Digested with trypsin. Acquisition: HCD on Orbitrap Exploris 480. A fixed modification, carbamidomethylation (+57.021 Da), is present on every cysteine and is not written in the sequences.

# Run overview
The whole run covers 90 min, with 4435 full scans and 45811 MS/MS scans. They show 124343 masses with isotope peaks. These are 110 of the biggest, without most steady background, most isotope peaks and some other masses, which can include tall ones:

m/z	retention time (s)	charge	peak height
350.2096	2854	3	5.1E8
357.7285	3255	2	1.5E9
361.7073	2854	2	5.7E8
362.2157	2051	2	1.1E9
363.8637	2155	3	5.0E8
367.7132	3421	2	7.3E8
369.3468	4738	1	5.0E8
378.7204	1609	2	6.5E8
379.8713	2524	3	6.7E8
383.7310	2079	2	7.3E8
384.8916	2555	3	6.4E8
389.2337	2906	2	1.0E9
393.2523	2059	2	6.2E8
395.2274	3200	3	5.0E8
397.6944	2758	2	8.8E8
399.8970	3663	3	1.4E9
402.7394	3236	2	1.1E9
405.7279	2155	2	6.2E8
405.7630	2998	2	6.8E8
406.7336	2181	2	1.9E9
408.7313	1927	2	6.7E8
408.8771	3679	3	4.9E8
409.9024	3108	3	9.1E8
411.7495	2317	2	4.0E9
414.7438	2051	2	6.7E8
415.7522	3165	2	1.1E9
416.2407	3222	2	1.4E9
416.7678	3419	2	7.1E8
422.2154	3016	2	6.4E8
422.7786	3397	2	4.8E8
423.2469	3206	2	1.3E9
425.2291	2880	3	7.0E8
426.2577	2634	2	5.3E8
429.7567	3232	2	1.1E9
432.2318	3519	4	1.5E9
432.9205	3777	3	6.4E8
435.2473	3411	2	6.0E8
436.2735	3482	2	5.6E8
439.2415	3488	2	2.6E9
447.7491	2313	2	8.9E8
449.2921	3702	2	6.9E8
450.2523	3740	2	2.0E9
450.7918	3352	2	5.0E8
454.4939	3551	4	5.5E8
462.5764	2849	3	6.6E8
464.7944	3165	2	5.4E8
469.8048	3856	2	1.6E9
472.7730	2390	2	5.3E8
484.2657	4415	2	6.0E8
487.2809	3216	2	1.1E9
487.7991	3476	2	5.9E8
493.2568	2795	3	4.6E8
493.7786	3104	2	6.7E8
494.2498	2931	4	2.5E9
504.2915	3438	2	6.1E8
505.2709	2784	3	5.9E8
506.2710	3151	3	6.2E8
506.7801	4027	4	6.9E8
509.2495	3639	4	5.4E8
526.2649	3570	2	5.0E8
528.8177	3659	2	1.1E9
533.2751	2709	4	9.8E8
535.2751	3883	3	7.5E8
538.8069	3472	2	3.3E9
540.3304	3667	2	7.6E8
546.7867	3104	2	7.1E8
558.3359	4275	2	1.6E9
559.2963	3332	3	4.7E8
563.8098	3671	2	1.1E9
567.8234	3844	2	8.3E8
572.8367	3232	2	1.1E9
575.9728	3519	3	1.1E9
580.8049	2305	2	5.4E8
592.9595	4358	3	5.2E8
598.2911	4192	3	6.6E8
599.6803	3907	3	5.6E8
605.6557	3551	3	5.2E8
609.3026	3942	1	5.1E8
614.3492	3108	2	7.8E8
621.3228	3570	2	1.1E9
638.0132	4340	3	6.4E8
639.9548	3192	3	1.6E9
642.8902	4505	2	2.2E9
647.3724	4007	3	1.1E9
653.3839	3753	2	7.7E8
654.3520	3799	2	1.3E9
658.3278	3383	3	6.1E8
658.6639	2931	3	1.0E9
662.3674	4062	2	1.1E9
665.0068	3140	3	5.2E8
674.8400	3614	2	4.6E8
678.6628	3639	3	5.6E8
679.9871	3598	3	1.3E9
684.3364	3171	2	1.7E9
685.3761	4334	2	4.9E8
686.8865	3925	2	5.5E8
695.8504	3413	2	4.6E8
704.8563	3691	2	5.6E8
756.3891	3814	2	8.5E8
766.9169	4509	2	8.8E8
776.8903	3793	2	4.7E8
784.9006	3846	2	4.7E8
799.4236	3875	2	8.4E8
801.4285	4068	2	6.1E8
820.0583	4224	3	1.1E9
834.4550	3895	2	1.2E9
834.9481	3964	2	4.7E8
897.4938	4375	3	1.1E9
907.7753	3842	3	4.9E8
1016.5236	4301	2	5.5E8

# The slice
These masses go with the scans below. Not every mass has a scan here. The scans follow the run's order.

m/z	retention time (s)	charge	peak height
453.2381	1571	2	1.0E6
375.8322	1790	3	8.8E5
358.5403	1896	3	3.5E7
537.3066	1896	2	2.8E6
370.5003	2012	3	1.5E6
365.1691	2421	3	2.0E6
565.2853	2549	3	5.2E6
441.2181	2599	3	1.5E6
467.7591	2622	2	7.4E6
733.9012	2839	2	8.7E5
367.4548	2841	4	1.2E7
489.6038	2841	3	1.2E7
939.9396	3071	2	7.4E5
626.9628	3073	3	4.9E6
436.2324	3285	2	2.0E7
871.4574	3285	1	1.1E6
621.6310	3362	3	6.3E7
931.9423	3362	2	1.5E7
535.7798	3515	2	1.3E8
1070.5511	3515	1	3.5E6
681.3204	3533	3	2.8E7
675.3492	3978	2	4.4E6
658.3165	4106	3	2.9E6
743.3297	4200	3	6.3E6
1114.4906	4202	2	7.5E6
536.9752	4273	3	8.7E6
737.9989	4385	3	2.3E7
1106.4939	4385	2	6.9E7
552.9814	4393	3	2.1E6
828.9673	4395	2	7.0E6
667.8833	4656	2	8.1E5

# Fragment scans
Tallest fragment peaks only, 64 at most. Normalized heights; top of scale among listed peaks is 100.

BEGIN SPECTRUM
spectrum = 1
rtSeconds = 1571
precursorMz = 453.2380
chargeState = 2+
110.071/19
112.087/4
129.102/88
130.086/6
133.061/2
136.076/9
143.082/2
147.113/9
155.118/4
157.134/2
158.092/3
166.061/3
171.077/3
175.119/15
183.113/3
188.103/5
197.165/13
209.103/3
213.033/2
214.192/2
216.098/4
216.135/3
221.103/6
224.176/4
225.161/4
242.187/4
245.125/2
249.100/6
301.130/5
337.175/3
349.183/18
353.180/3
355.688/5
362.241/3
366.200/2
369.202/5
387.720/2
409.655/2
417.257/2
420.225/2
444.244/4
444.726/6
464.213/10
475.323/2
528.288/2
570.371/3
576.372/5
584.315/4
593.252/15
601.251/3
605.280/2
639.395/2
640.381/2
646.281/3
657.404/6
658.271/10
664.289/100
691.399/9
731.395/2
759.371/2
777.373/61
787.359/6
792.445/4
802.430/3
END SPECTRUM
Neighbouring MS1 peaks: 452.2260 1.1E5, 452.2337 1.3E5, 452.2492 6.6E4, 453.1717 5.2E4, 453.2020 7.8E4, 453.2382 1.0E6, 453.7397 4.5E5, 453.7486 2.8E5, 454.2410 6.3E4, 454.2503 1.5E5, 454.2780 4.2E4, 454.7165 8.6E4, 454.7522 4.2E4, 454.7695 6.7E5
Sequences that fit:
  KLAEDSSR	99%
Explained peaks: 664.289 y6; 777.373 y7; 349.183 y3; 593.252 y5; 175.119 y1; 464.213 y4; 444.726 precursor-17(2+); 224.176 b2-18; 225.161 b2-17; 242.187 b2; 112.087 Imm-R-17; 158.092 y1-17; 646.281 y6-18; 214.192 a2; 245.125 y2-17

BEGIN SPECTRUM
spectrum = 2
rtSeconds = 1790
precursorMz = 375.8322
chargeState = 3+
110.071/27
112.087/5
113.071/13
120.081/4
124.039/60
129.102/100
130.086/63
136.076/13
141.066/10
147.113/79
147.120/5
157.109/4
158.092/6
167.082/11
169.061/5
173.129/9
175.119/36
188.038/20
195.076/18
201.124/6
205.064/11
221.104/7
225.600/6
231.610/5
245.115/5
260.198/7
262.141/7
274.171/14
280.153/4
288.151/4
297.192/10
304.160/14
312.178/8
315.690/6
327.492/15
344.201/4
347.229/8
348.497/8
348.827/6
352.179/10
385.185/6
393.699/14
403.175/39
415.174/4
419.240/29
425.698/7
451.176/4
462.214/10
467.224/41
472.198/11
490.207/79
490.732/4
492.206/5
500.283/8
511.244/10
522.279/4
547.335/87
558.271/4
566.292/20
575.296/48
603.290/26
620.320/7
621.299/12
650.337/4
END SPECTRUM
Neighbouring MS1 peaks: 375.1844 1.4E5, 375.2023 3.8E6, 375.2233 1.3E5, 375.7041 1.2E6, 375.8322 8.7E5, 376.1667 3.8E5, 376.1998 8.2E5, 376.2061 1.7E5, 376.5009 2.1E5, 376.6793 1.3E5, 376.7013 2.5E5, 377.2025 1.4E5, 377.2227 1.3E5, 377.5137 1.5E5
Sequences that fit:
  QM[Oxidation]M[Oxidation]HVYER	99%
Explained peaks: 490.207 y7-18(2+); 467.224 y3; 175.119 y1; 110.071 Imm-H; 566.292 y4; 304.160 y2; 393.699 y6-64(2+); 136.076 Imm-Y; 352.179 y5(2+); 425.698 y6(2+); 158.092 y1-17; 225.600 y3-17(2+); 112.087 Imm-R-17; 157.109 y1-18

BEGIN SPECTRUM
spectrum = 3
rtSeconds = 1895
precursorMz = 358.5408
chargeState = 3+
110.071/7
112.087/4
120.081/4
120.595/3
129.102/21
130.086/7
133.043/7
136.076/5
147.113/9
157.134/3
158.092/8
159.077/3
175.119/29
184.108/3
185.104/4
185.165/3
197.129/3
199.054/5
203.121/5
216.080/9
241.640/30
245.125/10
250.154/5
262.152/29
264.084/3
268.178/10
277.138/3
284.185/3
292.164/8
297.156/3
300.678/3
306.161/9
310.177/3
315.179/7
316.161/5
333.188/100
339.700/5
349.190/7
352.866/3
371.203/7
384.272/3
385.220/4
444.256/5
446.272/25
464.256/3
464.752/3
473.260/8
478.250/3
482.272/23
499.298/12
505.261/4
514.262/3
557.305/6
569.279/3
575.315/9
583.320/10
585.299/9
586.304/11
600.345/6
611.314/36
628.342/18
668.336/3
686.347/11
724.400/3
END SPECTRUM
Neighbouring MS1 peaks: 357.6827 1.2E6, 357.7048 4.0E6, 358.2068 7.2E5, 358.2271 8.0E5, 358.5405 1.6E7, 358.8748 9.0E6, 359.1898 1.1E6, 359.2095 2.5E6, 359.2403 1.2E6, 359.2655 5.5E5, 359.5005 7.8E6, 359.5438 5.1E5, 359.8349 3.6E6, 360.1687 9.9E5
Sequences that fit:
  KRVDELASR	99%
Explained peaks: 333.188 y3; 611.314 b5-17; 241.640 b4-17(2+); 175.119 y1; 262.152 y2; 446.272 y4; 482.272 b4-17; 628.342 b5; 499.298 b4; 268.178 b2-17; 245.125 y2-17; 306.161 b5-17(2+); 575.315 y5; 158.092 y1-17; 473.260 y8(2+); 371.203 int. RVD; 315.179 y3-18; 557.305 y5-18; 600.345 a5; 316.161 y3-17; 250.154 b4(2+); 112.087 Imm-R-17; 352.866 precursor-17(3+); 159.077 int. AS; 724.400 b6-17; 464.256 y8-18(2+); 384.272 b3
Likely also present: CMVTAEHTK, 3+, precursor 359.50. Ions: 147.113 y1; 385.220 y3; 514.262 y4; 585.299 y5; 686.347 y6

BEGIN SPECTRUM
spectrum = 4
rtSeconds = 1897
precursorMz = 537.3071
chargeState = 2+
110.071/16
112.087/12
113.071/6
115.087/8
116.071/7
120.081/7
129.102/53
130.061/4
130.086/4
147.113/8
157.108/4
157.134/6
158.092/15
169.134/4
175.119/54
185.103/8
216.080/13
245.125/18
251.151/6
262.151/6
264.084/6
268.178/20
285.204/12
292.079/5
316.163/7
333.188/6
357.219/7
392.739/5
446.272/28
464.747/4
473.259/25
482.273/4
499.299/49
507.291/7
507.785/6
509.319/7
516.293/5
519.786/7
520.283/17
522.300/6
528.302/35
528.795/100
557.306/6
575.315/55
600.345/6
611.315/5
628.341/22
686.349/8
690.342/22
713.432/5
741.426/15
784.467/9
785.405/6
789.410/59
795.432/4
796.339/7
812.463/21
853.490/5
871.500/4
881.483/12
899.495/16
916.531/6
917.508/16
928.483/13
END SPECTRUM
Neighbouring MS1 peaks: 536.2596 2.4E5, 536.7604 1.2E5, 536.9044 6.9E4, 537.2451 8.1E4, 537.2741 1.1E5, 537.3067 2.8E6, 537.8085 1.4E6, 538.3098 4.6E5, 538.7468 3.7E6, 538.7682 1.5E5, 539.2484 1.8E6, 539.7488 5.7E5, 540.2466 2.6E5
The same neutral mass as scan 3, at another charge and at about the same time. Recurring here: scan 3's b4, b5, y1, y2, y3, y4, y5 and y8(2+).
Sequences that fit:
  KRVDELASR	99%
Explained peaks: 528.795 precursor-17(2+); 789.410 y7; 575.315 y5; 175.119 y1; 499.299 b4; 528.302 precursor-18(2+); 446.272 y4; 473.259 y8(2+); 690.342 y6; 628.341 b5; 812.463 b7; 268.178 b2-17; 245.125 y2-17; 899.495 b8; 158.092 y1-17; 741.426 b6; 928.483 y8-17; 881.483 b8-18; 285.204 b2; 112.087 Imm-R-17; 784.467 a7; 316.163 y3-17; 333.188 y3; 557.306 y5-18; 262.151 y2; 600.345 a5; 713.432 a6; 611.315 b5-17; 871.500 a8; 482.273 b4-17; 795.432 b7-17; 464.747 y8-17(2+); 157.108 y1-18

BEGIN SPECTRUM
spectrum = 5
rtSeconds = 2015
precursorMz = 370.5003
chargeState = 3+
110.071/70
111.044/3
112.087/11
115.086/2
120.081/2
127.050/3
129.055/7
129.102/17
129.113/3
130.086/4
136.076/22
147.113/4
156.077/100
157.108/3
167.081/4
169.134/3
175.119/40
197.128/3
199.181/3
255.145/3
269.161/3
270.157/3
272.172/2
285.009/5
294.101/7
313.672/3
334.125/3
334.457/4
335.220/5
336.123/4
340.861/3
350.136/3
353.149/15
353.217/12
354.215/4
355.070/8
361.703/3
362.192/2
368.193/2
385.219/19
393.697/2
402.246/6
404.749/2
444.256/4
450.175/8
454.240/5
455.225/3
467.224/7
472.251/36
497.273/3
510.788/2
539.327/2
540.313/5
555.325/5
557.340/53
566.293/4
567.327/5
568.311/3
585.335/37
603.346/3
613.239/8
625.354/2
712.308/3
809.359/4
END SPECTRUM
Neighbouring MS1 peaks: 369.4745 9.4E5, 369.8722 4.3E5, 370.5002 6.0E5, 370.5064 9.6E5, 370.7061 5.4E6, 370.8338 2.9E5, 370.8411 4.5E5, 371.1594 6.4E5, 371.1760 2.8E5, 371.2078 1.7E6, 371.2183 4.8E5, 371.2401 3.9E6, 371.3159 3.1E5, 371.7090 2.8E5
Compared with scan 2, this peptide measures about 16.00 Da lighter. Shared peaks include scan 2's y1, y3 and y4.
Sequences that fit:
  QMM[Oxidation]HVYER	55%
  QM[Oxidation]MHVYER	20%
These differ only in where the modification sits.
Explained peaks for the first candidate: 110.071 Imm-H; 175.119 y1; 136.076 Imm-Y; 112.087 Imm-R-17; 467.224 y3; 566.293 y4; 129.113 Imm-R; 157.108 y1-18

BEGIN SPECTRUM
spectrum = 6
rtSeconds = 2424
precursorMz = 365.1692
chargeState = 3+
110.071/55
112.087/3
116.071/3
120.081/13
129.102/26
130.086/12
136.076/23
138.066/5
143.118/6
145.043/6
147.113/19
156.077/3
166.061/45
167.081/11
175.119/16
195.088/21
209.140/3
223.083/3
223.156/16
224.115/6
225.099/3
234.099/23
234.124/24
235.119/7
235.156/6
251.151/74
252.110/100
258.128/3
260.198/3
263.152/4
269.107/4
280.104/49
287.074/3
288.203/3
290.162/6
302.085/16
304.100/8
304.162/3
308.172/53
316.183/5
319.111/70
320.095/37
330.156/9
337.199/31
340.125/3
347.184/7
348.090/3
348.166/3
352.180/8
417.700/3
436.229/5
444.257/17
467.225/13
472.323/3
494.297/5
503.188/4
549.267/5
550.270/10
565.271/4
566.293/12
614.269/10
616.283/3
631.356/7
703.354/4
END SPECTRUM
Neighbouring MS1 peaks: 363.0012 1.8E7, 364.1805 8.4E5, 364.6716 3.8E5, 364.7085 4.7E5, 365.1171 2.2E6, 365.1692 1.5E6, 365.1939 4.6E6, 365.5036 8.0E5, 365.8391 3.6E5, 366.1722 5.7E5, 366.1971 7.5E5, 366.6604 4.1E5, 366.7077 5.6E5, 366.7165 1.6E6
Compared with scan 2, the neutral mass is about 31.99 Da lighter. Shared peaks include scan 2's y1, y2, y3, y4 and y5(2+).
Sequences that fit:
  QMMHVYER	90%
Explained peaks: 110.071 Imm-H; 136.076 Imm-Y; 175.119 y1; 467.225 y3; 566.293 y4; 352.180 y5(2+); 549.267 y4-17; 703.354 y5; 112.087 Imm-R-17; 417.700 y6(2+); 304.162 y2

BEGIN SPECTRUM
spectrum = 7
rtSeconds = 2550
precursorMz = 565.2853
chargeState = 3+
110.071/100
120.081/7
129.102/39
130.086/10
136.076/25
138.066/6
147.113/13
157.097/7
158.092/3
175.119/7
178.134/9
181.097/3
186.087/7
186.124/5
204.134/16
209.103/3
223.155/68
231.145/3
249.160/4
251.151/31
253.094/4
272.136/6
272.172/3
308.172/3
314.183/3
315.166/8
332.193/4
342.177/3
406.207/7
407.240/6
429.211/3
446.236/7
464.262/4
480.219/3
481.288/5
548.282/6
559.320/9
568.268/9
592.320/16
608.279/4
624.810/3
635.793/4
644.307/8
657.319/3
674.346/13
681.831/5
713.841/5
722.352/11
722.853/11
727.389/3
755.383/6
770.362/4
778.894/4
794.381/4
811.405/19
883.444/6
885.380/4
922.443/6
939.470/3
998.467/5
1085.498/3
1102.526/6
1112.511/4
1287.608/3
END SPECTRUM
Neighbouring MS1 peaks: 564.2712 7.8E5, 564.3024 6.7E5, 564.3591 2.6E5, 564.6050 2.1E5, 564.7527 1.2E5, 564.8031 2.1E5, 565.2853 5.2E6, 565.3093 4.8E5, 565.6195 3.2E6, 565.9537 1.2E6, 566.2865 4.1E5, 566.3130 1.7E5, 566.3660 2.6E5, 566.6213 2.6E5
Sequences that fit:
  HIGVGQYQHDLNQGK	99%
Explained peaks: 110.071 Imm-H; 223.155 a2; 129.102 y1-18; 251.151 b2; 136.076 Imm-Y; 811.405 y7; 204.134 y2; 592.320 b6; 674.346 y6; 147.113 y1; 722.853 y13(2+) isotope; 722.352 y13(2+); 130.086 y1-17; 568.268 b10(2+); 559.320 y5; 315.166 y3-17; 644.307 y11(2+); 446.236 y4; 157.097 int. GV; 406.207 y7(2+); 186.087 int. GQ; 1102.526 y9; 407.240 b4; 883.444 b8; 755.383 b7; 922.443 y8-17; 681.831 b12(2+); 186.124 y2-18; 713.841 y13-17(2+); 253.094 int. HD; 464.262 b5; 778.894 y14(2+); 332.193 y3; 635.793 y11-17(2+); 794.381 y7-17; 624.810 b11(2+); 939.470 y8; 314.183 y3-18; 727.389 a7; 308.172 b3; 158.092 int. GQ-28; 480.219 int. HDLN; 1085.498 y9-17; 342.177 int. GVGQ; 429.211 y4-17; 657.319 y6-17; 1287.608 y11

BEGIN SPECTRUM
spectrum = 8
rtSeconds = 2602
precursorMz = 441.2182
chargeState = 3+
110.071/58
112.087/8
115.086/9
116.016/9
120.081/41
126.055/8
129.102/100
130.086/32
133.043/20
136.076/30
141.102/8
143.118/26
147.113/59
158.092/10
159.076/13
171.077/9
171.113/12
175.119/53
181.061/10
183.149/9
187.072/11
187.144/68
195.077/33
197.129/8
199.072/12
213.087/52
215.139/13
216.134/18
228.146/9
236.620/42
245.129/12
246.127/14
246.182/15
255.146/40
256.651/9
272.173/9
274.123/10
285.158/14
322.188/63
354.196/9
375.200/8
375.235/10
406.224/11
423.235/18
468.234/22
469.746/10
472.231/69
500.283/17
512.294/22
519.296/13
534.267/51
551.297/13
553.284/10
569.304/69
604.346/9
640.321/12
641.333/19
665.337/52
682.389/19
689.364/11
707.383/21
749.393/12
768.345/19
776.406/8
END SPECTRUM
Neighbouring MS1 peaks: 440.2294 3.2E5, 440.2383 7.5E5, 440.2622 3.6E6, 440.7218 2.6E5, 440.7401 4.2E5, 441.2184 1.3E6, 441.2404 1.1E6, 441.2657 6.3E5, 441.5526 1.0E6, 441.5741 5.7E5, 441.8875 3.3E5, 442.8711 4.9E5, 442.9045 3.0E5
Sequences that fit:
  ESGLGESKPDFR	99%
Explained peaks: 322.188 y2; 175.119 y1; 534.267 y4; 120.081 Imm-F; 468.234 y8(2+); 749.393 y6; 199.072 b2-18; 553.284 y10(2+); 158.092 y1-17; 375.200 y6(2+); 112.087 Imm-R-17
Likely also present: RAPM[Oxidation]PALPPAER, 3+, precursor 441.24. Ions: 228.146 b2; 472.231 b4; 569.304 y5; 640.321 b6; 682.389 y6

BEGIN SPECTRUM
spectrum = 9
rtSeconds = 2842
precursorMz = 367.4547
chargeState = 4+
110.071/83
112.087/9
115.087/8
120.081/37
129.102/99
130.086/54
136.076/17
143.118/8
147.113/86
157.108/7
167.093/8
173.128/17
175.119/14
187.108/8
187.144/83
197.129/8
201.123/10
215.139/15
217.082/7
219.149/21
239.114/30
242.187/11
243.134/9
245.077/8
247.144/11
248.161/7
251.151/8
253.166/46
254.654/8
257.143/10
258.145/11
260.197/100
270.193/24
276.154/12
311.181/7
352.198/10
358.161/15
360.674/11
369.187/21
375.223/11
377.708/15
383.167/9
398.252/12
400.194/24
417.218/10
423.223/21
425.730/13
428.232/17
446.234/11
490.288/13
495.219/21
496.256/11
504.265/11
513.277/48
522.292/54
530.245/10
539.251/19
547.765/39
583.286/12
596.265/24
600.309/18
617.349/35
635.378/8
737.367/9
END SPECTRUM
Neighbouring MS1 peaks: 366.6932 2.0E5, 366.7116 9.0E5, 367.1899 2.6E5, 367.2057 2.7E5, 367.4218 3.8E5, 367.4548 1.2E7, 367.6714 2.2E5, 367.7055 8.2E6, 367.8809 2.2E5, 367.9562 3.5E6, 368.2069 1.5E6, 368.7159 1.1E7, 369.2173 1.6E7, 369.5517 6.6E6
Sequences that fit:
  LRQDVTHLEDLK	99%
Explained peaks: 260.197 y2; 129.102 y1-18; 147.113 y1; 110.071 Imm-H; 130.086 y1-17; 513.277 b4; 253.166 b2-17; 617.349 y5; 239.114 int. TH; 270.193 b2; 400.194 int. RQD; 495.219 int. HLED; 173.128 int. VT-28; 428.232 y7(2+); 377.708 y6(2+); 215.139 int. LE-28; 358.161 int. LED; 425.730 b7(2+); 398.252 b3; 496.256 b4-17; 242.187 y2-18; 504.265 y4; 375.223 y3; 417.218 b7-17(2+); 201.123 int. VT; 257.143 b4(2+); 352.198 int. THL; 243.134 int. LE; 112.087 Imm-R-17; 251.151 int. HL; 245.077 int. ED; 217.082 int. ED-28

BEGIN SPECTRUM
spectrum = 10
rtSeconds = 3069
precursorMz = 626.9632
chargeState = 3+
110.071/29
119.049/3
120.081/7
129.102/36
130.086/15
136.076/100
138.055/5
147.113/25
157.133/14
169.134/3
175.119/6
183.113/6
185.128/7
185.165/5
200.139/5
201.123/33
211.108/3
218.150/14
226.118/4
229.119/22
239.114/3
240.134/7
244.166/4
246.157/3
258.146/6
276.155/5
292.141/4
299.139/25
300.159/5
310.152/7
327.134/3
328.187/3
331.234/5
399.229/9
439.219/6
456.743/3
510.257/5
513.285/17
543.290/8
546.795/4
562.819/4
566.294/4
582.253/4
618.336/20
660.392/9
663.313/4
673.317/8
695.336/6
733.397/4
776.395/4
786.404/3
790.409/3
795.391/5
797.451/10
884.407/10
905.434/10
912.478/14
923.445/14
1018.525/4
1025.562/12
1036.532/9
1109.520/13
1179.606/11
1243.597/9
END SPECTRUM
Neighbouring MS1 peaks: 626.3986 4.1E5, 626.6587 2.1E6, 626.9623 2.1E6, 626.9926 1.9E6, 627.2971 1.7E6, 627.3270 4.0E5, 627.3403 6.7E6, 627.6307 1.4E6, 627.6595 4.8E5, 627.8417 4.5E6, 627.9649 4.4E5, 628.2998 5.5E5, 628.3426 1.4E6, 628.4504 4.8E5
Sequences that fit:
  YYATHPVNM[Oxidation]IYAYEK	99%
Explained peaks: 136.076 Imm-Y; 129.102 y1-18; 110.071 Imm-H; 147.113 y1; 299.139 a2; 130.086 y1-17; 1179.606 y10-64; 1243.597 y10; 673.317 y5; 310.152 int. ATH; 258.146 y2-18; 439.219 y3; 510.257 y4; 276.155 y2; 292.141 int. ATH-18; 327.134 b2; 211.108 y3-18(2+); 786.404 y6

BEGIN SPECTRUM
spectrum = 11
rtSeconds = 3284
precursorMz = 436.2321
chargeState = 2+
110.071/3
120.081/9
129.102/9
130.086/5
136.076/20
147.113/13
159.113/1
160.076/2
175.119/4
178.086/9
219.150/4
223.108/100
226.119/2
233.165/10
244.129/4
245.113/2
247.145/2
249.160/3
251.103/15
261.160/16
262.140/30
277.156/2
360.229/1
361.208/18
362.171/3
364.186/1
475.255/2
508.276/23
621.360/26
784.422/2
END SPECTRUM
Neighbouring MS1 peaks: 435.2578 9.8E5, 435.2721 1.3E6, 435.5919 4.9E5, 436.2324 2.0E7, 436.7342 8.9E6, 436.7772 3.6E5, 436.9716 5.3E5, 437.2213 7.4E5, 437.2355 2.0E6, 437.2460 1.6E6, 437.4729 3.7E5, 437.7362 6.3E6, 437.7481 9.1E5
Sequences that fit:
  SYLFVDK	99%
Explained peaks: 223.108 a2; 262.140 y2; 621.360 y5; 508.276 y4; 136.076 Imm-Y; 361.208 y3; 261.160 int. LF; 251.103 b2; 147.113 y1; 233.165 int. LF-28; 120.081 Imm-F; 129.102 y1-18; 130.086 y1-17; 219.150 int. FV-28; 244.129 y2-18; 362.171 int. FVD; 249.160 int. YL-28; 475.255 int. LFVD; 247.145 int. FV; 784.422 y6; 277.156 int. YL; 245.113 y2-17; 364.186 b3; 360.229 int. LFV

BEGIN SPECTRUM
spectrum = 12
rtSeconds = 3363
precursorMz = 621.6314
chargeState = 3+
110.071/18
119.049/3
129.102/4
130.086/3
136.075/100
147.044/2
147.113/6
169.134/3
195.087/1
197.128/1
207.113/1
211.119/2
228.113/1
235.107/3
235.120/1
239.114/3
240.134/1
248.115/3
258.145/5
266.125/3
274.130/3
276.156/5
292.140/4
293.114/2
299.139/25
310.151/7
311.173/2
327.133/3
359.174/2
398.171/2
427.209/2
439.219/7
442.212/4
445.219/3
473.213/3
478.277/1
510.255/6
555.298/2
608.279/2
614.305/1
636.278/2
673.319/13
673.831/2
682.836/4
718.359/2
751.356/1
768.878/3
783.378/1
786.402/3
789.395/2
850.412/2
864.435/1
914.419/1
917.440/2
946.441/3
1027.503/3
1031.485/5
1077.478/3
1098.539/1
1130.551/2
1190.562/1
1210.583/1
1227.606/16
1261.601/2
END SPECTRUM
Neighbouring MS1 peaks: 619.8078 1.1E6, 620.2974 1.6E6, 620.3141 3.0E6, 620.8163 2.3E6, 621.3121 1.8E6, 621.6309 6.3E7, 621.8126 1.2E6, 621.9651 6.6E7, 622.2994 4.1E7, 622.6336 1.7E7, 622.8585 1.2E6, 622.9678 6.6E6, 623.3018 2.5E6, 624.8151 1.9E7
Relative to scan 10, the neutral mass is about 16.00 Da lighter. Recurring here: scan 10's b2, y1, y2, y3, y4, y5 and y6. Shifted by that mass: scan 10's y10 to 1227.606.
Sequences that fit:
  YYATHPVNMIYAYEK	99%
Explained peaks: 136.075 Imm-Y; 299.139 a2; 110.071 Imm-H; 1227.606 y10; 673.319 y5; 439.219 y3; 310.151 int. ATH; 510.255 y4; 147.113 y1; 258.145 y2-18; 276.156 y2; 1031.485 y8; 292.140 int. ATH-18; 129.102 y1-18; 442.212 int. PVNM; 682.836 y11(2+); 768.878 y13(2+); 473.213 int. YATH; 327.133 b2; 235.107 int. YA; 1077.478 b9; 786.402 y6; 946.441 b8; 130.086 y1-17; 239.114 int. TH; 169.134 int. PV-28; 850.412 y14(2+); 673.831 y11-18(2+); 555.298 int. PVNMI; 917.440 y7; 211.119 int. TH-28; 398.171 b3; 311.173 int. PVN; 608.279 a5; 636.278 b5; 718.359 int. PVNMIY; 293.114 int. YE; 1130.551 y9; 359.174 int. NMI; 207.113 int. YA-28; 197.128 int. PV; 1190.562 b10; 1210.583 y10-17; 235.120 int. HP; 614.305 y10(2+)

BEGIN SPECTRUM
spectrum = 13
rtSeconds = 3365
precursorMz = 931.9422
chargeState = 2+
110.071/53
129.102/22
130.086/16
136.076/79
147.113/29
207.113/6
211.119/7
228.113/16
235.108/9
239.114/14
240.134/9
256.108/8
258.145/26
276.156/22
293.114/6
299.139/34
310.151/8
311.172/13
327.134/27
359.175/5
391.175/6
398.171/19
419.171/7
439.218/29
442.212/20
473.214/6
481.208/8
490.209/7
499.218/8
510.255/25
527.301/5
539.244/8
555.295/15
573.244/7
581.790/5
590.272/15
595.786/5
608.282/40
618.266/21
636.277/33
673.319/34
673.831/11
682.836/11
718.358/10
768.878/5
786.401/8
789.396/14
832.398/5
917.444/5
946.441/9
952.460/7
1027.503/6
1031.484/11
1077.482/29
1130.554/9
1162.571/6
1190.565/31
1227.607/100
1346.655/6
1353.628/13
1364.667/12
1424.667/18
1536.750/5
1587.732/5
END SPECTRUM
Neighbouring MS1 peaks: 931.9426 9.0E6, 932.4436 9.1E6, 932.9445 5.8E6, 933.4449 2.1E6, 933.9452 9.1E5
Same neutral mass as scan 12, in a different charge state and at about the same time. Recurring here: scan 12's y5, y6, y7, y8, y9, y10, y11(2+) and y13(2+).
Sequences that fit:
  YYATHPVNMIYAYEK	99%
Explained peaks: 1227.607 y10; 136.076 Imm-Y; 110.071 Imm-H; 608.282 a5; 299.139 a2; 673.319 y5; 636.277 b5; 1190.565 b10; 439.218 y3; 147.113 y1; 1077.482 b9; 327.134 b2; 258.145 y2-18; 510.255 y4; 129.102 y1-18; 276.156 y2; 618.266 b5-18; 442.212 int. PVNM; 398.171 b3; 1424.667 b12; 130.086 y1-17; 555.295 int. PVNMI; 239.114 int. TH; 311.172 int. PVN; 1353.628 b11; 1364.667 y11; 1031.484 y8; 673.831 y11-18(2+); 682.836 y11(2+); 718.358 int. PVNMIY; 946.441 b8; 235.108 int. YA; 1130.554 y9; 481.208 b4-18; 310.151 int. ATH; 539.244 b9(2+); 499.218 b4; 786.401 y6; 211.119 int. TH-28; 207.113 int. YA-28; 473.214 int. YATH; 1346.655 y11-18; 293.114 int. YE; 1162.571 a10; 768.878 y13(2+); 917.444 y7; 595.786 b10(2+); 359.175 int. NMI; 832.398 b7; 1587.732 b13; 1536.750 y13

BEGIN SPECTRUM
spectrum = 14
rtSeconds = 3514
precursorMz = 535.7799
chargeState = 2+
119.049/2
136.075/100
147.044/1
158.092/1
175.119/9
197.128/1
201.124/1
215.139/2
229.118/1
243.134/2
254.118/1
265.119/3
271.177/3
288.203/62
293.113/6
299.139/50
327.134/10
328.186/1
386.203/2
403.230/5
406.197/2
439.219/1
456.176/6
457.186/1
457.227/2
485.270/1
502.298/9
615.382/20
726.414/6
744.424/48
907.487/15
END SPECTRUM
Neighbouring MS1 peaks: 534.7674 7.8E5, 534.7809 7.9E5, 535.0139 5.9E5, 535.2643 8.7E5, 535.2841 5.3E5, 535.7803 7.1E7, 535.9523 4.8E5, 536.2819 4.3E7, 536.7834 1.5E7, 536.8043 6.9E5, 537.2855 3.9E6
Sequences that fit:
  YYEIVDIR	99%
Explained peaks: 136.075 Imm-Y; 288.203 y2; 299.139 a2; 744.424 y6; 615.382 y5; 907.487 y7; 327.134 b2; 502.298 y4; 175.119 y1; 726.414 y6-18; 456.176 b3; 293.113 int. YE; 403.230 y3; 265.119 int. YE-28; 271.177 y2-17; 215.139 int. EI-28; 386.203 y3-17; 243.134 int. EI; 457.227 int. EIVD; 406.197 int. YEI; 158.092 y1-17; 229.118 int. DI; 328.186 int. IVD; 485.270 y4-17; 201.124 int. DI-28

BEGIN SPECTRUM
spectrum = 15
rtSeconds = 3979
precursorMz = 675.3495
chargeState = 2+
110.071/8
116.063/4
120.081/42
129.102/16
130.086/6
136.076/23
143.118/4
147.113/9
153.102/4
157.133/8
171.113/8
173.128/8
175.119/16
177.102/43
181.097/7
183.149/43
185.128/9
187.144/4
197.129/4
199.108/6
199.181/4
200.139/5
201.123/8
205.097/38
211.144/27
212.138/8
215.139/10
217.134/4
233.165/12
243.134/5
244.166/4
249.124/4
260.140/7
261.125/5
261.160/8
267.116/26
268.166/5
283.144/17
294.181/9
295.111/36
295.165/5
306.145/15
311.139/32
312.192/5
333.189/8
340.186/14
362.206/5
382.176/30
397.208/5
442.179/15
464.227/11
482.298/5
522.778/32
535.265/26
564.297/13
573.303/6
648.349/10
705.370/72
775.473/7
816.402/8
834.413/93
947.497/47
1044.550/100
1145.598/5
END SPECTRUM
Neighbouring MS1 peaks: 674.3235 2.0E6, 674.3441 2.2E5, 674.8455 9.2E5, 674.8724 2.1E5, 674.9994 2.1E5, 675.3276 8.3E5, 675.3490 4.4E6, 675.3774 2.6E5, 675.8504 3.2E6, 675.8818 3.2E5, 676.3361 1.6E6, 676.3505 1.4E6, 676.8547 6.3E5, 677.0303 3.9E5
Sequences that fit:
  GFTPLEGLAMGTR	99%
Explained peaks: 1044.550 y10; 834.413 y8; 705.370 y7; 947.497 y9; 177.102 a2; 183.149 int. PL-28; 120.081 Imm-F; 205.097 b2; 522.778 y10(2+); 211.144 int. PL; 535.265 y5; 175.119 y1; 306.145 b3; 340.186 int. PLE; 564.297 y11-18(2+); 464.227 y4; 215.139 int. LE-28; 648.349 y6; 185.128 int. LA; 294.181 int. TPL-18; 171.113 int. GL; 157.133 int. LA-28; 333.189 y3; 816.402 y8-18; 181.097 int. TP-18; 199.108 int. TP; 573.303 y11(2+); 397.208 int. PLEG; 1145.598 y11; 243.134 int. LE; 312.192 int. TPL; 249.124 int. FT; 143.118 int. GL-28

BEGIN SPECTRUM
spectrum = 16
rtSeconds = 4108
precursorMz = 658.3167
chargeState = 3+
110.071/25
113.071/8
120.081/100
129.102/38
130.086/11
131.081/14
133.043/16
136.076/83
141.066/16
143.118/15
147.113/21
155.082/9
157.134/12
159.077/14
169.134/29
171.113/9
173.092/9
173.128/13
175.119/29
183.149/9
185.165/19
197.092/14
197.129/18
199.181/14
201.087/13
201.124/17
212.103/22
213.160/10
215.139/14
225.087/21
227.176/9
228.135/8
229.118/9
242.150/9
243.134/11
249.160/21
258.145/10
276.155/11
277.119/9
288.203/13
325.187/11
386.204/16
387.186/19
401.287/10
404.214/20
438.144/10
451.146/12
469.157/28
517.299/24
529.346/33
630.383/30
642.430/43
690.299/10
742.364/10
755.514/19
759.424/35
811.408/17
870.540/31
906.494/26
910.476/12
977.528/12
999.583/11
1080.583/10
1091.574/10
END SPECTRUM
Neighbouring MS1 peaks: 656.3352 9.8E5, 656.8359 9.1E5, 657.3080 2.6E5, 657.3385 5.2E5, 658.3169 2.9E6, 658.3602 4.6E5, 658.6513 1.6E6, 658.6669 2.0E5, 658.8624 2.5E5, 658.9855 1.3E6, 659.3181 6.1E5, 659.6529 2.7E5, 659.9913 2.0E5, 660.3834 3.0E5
Sequences that fit:
  GTAESICYNAFELIQEK	99%
Explained peaks: 120.081 Imm-F; 136.076 Imm-Y; 129.102 y1-18; 759.424 y6; 630.383 y5; 906.494 y7; 517.299 y4; 212.103 b3-18; 147.113 y1; 404.214 y3; 387.186 y3-17; 201.124 int. SI; 133.043 Imm-C(cam); 141.066 b2-18; 386.204 y3-18; 131.081 a2; 199.181 int. LI-28; 215.139 int. EL-28; 159.077 b2; 173.128 int. SI-28; 201.087 int. AE; 977.528 y8; 130.086 y1-17; 243.134 int. EL; 276.155 y2; 1091.574 y9; 258.145 y2-18; 438.144 int. CYN; 277.119 int. FE; 227.176 int. LI; 173.092 int. TA; 155.082 int. TA-18; 242.150 int. IQ

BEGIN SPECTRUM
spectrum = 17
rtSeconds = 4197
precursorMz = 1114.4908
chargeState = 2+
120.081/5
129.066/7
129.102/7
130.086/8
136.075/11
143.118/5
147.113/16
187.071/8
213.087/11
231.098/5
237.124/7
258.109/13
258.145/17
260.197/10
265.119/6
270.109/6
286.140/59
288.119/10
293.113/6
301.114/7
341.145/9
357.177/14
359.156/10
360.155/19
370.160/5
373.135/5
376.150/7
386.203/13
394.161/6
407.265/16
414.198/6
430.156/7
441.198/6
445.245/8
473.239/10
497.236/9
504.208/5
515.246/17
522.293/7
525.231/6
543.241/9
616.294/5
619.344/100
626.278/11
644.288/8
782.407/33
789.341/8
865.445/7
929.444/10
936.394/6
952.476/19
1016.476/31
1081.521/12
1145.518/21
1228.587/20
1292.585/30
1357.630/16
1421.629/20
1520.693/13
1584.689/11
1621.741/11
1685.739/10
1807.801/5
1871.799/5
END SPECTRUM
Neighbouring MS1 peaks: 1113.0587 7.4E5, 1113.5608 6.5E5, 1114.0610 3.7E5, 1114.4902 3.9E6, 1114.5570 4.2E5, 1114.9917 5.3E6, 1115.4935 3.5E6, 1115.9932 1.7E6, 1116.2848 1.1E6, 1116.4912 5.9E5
Sequences that fit:
  DGIAGETYEFESM[Oxidation]YPDFIK	99%
Explained peaks: 619.344 y5; 286.140 b3; 782.407 y6; 1016.476 y8; 1292.585 y10; 1145.518 y9; 1228.587 y10-64; 1421.629 y11; 360.155 int. PDF; 952.476 y8-64; 515.246 a6; 258.145 a3; 407.265 y3; 1357.630 y11-64; 147.113 y1; 357.177 b4; 386.203 a5; 1520.693 y12-64; 258.109 int. AGE; 1081.521 y9-64; 1584.689 y12; 213.087 int. PD; 1621.741 y13-64; 626.278 b7-18; 136.075 Imm-Y; 1685.739 y13; 260.197 y2; 359.156 int. AGET; 288.119 int. GET; 473.239 int. PDFI; 929.444 y7; 543.241 b6; 644.288 b7; 187.071 int. GE; 789.341 b8-18; 130.086 y1-17; 376.150 int. YPD; 865.445 y7-64; 129.102 y1-18; 237.124 int. TY-28; 129.066 int. AG; 522.293 y4; 414.198 b5; 265.119 int. TY; 394.161 int. ETY; 270.109 int. GET-18; 525.231 b6-18; 293.113 int. YE; 936.394 b9; 1807.801 y15-64; 1871.799 y15; 120.081 Imm-F; 231.098 int. ET; 616.294 a7

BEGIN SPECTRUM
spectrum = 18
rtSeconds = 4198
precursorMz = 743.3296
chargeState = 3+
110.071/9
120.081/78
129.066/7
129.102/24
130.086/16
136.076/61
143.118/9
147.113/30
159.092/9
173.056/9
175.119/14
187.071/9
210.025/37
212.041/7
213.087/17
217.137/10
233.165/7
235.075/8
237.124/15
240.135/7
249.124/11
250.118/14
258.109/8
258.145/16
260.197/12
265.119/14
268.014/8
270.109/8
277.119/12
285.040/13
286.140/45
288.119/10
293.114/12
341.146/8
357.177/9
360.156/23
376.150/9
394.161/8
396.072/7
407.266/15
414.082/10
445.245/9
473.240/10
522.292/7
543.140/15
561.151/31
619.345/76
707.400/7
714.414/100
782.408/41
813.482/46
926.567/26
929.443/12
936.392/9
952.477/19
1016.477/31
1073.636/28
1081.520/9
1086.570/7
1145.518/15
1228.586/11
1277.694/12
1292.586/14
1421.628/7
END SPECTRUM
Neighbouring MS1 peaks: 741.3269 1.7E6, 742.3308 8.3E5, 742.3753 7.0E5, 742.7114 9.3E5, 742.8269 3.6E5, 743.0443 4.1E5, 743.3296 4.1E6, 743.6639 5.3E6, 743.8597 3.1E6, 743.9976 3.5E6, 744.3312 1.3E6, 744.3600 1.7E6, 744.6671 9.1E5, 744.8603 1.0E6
Same neutral mass as scan 17, at another charge and at about the same time. Recurring here: that scan's y4, y5, y6, y7, y8, y9, y10 and y11.
Sequences that fit:
  DGIAGETYEFESM[Oxidation]YPDFIK	99%
Explained peaks: 120.081 Imm-F; 619.345 y5; 136.076 Imm-Y; 286.140 b3; 782.408 y6; 1016.477 y8; 147.113 y1; 129.102 y1-18; 360.156 int. PDF; 952.477 y8-64; 213.087 int. PD; 258.145 a3; 130.086 y1-17; 237.124 int. TY-28; 1145.518 y9; 407.266 y3; 1292.586 y10; 265.119 int. TY; 277.119 int. EF; 929.443 y7; 260.197 y2; 293.114 int. YE; 249.124 int. EF-28; 1228.586 y10-64; 473.240 int. PDFI; 288.119 int. GET; 376.150 int. YPD; 173.056 b2; 1081.520 y9-64; 187.071 int. GE; 936.392 b9; 357.177 b4; 270.109 int. GET-18; 258.109 int. AGE; 235.075 int. SM[Oxidation]; 394.161 int. ETY; 522.292 y4; 129.066 int. AG; 1421.628 y11

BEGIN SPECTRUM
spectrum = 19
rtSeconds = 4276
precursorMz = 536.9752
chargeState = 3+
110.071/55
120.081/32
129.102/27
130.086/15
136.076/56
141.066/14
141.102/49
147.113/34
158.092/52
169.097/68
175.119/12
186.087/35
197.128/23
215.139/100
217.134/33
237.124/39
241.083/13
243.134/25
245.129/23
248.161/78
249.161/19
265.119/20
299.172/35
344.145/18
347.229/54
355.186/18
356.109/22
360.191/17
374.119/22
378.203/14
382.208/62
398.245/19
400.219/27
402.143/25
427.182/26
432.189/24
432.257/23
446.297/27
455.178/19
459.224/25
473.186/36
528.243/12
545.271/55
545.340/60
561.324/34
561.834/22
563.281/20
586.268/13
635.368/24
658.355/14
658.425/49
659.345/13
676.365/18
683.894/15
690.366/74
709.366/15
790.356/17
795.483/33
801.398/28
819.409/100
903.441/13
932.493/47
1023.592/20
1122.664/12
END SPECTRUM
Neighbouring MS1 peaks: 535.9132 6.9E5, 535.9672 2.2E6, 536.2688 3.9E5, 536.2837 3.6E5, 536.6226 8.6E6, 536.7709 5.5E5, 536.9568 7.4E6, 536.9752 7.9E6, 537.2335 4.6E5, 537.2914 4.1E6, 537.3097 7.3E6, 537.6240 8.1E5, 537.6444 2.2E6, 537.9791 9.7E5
Sequences that fit:
  EIPFVDLHIISVAR	99%
Explained peaks: 215.139 a2; 545.340 y5; 110.071 Imm-H; 158.092 y1-17; 658.425 y6; 795.483 y7; 120.081 Imm-F; 243.134 b2; 459.224 int. PFVD; 635.368 y11(2+); 432.257 y4; 561.834 y10(2+); 1023.592 y9; 398.245 y7(2+); 709.366 int. PFVDLH; 683.894 y12(2+); 175.119 y1; 1122.664 y10
Likely also present: NALTYLLEEDVVTK, 3+, precursor 536.62. Ions: 147.113 y1; 186.087 b2; 248.161 y2; 299.172 b3; 347.229 y3; 400.219 b4; 446.297 y4; 561.324 y5; 563.281 b5; 676.365 b6; 690.366 y6; 819.409 y7; 932.493 y8

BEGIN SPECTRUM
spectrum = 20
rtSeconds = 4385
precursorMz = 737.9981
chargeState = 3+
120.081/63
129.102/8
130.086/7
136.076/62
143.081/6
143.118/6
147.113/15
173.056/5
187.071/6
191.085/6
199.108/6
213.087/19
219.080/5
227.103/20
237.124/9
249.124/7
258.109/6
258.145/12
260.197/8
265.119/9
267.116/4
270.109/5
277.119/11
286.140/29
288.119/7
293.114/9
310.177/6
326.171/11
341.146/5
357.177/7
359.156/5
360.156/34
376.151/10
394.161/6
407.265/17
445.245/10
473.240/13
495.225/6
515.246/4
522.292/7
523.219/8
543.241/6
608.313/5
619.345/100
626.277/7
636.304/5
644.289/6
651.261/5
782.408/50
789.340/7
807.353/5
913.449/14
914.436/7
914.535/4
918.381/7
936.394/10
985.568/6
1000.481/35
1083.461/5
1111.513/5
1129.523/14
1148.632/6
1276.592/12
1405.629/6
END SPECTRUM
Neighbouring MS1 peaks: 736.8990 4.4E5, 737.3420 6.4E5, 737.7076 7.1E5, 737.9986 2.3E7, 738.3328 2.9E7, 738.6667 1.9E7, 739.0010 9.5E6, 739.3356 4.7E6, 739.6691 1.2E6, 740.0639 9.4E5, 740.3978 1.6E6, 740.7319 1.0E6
Against scan 18, the neutral mass is about 15.99 Da lighter. Shared peaks include that scan's b4, b9, y1, y2, y3, y4, y5 and y6. Moved by the same mass: that scan's y7 to 913.449, y8 to 1000.481, y9 to 1129.523, y10 to 1276.592, y11 to 1405.629.
Sequences that fit:
  DGIAGETYEFESMYPDFIK	99%
Explained peaks: 619.345 y5; 120.081 Imm-F; 136.076 Imm-Y; 782.408 y6; 1000.481 y8; 360.156 int. PDF; 286.140 b3; 213.087 int. PD; 407.265 y3; 147.113 y1; 913.449 y7; 1129.523 y9; 473.240 int. PDFI; 258.145 a3; 1276.592 y10; 277.119 int. EF; 936.394 b9; 376.151 int. YPD; 265.119 int. TY; 237.124 int. TY-28; 293.114 int. YE; 129.102 y1-18; 523.219 int. YPDF; 260.197 y2; 789.340 b8-18; 130.086 y1-17; 249.124 int. EF-28; 626.277 b7-18; 918.381 b9-18; 357.177 b4; 522.292 y4; 288.119 int. GET; 187.071 int. GE; 191.085 int. SM-28; 310.177 y5(2+); 394.161 int. ETY; 644.289 b7; 543.241 b6; 258.109 int. AGE; 1405.629 y11; 173.056 b2; 359.156 int. AGET; 1111.513 y9-18; 219.080 int. SM; 270.109 int. GET-18; 1083.461 b10; 807.353 b8; 515.246 a6

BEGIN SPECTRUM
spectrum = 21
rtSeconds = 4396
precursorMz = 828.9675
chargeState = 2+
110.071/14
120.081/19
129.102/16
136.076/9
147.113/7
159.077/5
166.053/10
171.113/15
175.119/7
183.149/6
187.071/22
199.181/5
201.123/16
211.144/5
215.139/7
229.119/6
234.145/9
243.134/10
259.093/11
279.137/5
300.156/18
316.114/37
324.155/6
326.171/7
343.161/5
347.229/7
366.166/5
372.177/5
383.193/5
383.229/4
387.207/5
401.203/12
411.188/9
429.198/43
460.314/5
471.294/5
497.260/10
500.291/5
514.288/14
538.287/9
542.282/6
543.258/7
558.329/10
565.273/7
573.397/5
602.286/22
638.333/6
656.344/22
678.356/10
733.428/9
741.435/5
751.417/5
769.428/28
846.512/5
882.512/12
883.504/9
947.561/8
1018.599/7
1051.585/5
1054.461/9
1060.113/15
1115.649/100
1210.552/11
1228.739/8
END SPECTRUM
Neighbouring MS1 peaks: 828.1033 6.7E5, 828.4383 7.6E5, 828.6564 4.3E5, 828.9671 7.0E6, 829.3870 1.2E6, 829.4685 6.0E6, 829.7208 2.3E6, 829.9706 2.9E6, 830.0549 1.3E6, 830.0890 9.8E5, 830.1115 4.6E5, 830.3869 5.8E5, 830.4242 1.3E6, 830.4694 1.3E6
Sequences that fit:
  IGEELPATLCLIISK	99%
Explained peaks: 1115.649 y10; 429.198 b4; 316.114 int. GEE; 656.344 int. PATLCL; 300.156 b3; 129.102 y1-18; 171.113 b2; 514.288 a5; 401.203 a4; 558.329 y10(2+); 411.188 b4-18; 234.145 y2; 733.428 y6; 1228.739 y11; 947.561 y8; 1018.599 y9; 147.113 y1; 347.229 y3; 543.258 int. PATLC; 542.282 b5; 500.291 int. LCLI; 387.207 int. LCL; 372.177 int. EEL; 846.512 y7; 573.397 y5; 460.314 y4; 383.229 int. LPAT

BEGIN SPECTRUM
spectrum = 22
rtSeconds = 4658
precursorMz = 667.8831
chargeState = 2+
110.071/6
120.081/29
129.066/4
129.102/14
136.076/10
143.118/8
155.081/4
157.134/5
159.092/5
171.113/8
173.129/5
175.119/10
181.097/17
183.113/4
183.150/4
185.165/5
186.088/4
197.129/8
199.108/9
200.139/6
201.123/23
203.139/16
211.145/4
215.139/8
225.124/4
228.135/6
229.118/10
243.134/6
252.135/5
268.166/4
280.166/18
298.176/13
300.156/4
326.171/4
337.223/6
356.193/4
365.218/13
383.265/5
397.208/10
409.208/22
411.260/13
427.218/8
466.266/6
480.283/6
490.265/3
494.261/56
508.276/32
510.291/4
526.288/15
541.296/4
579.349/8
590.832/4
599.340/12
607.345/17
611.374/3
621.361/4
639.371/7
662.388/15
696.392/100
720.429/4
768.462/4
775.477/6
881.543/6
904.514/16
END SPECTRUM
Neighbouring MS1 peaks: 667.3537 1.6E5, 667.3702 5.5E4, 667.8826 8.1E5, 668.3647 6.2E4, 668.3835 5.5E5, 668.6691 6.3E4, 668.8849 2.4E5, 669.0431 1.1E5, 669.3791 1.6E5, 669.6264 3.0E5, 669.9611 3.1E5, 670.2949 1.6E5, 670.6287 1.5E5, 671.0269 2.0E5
Sequences that fit:
  DLPTVLPPGLEIA	99%
Explained peaks: 696.392 y7; 494.261 int. PPGLE; 508.276 b5-18; 201.123 a2; 409.208 b4-18; 607.345 int. PPGLEI; 203.139 y2; 526.288 b5; 365.218 int. LPPG; 298.176 a3; 411.260 int. LPTV; 599.340 y6; 397.208 int. PGLE; 229.118 b2; 427.218 b4; 639.371 b6; 252.135 int. PPG; 268.166 int. PGL; 300.156 int. GLE; 326.171 b3; 621.361 b6-18; 510.291 int. PGLEI; 611.374 a6

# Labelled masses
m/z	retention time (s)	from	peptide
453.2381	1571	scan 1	KLAEDSSR
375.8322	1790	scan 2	QM[Oxidation]M[Oxidation]HVYER
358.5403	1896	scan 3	KRVDELASR
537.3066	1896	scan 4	KRVDELASR
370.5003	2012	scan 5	QMM[Oxidation]HVYER (uncertain)
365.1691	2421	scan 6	QMMHVYER
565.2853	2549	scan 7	HIGVGQYQHDLNQGK
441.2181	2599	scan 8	ESGLGESKPDFR
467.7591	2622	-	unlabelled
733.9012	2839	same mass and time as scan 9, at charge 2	LRQDVTHLEDLK
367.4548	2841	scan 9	LRQDVTHLEDLK
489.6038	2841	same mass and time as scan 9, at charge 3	LRQDVTHLEDLK
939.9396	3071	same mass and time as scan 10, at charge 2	YYATHPVNM[Oxidation]IYAYEK
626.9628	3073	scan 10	YYATHPVNM[Oxidation]IYAYEK
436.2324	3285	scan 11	SYLFVDK
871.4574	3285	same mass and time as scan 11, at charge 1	SYLFVDK
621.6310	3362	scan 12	YYATHPVNMIYAYEK
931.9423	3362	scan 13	YYATHPVNMIYAYEK
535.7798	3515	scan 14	YYEIVDIR
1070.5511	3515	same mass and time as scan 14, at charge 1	YYEIVDIR
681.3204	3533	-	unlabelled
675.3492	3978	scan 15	GFTPLEGLAMGTR
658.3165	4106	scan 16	GTAESICYNAFELIQEK
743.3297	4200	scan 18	DGIAGETYEFESM[Oxidation]YPDFIK
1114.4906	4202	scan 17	DGIAGETYEFESM[Oxidation]YPDFIK
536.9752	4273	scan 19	EIPFVDLHIISVAR
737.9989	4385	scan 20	DGIAGETYEFESMYPDFIK
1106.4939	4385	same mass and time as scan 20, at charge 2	DGIAGETYEFESMYPDFIK
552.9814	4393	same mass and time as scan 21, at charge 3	IGEELPATLCLIISK
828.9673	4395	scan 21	IGEELPATLCLIISK
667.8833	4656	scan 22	DLPTVLPPGLEIA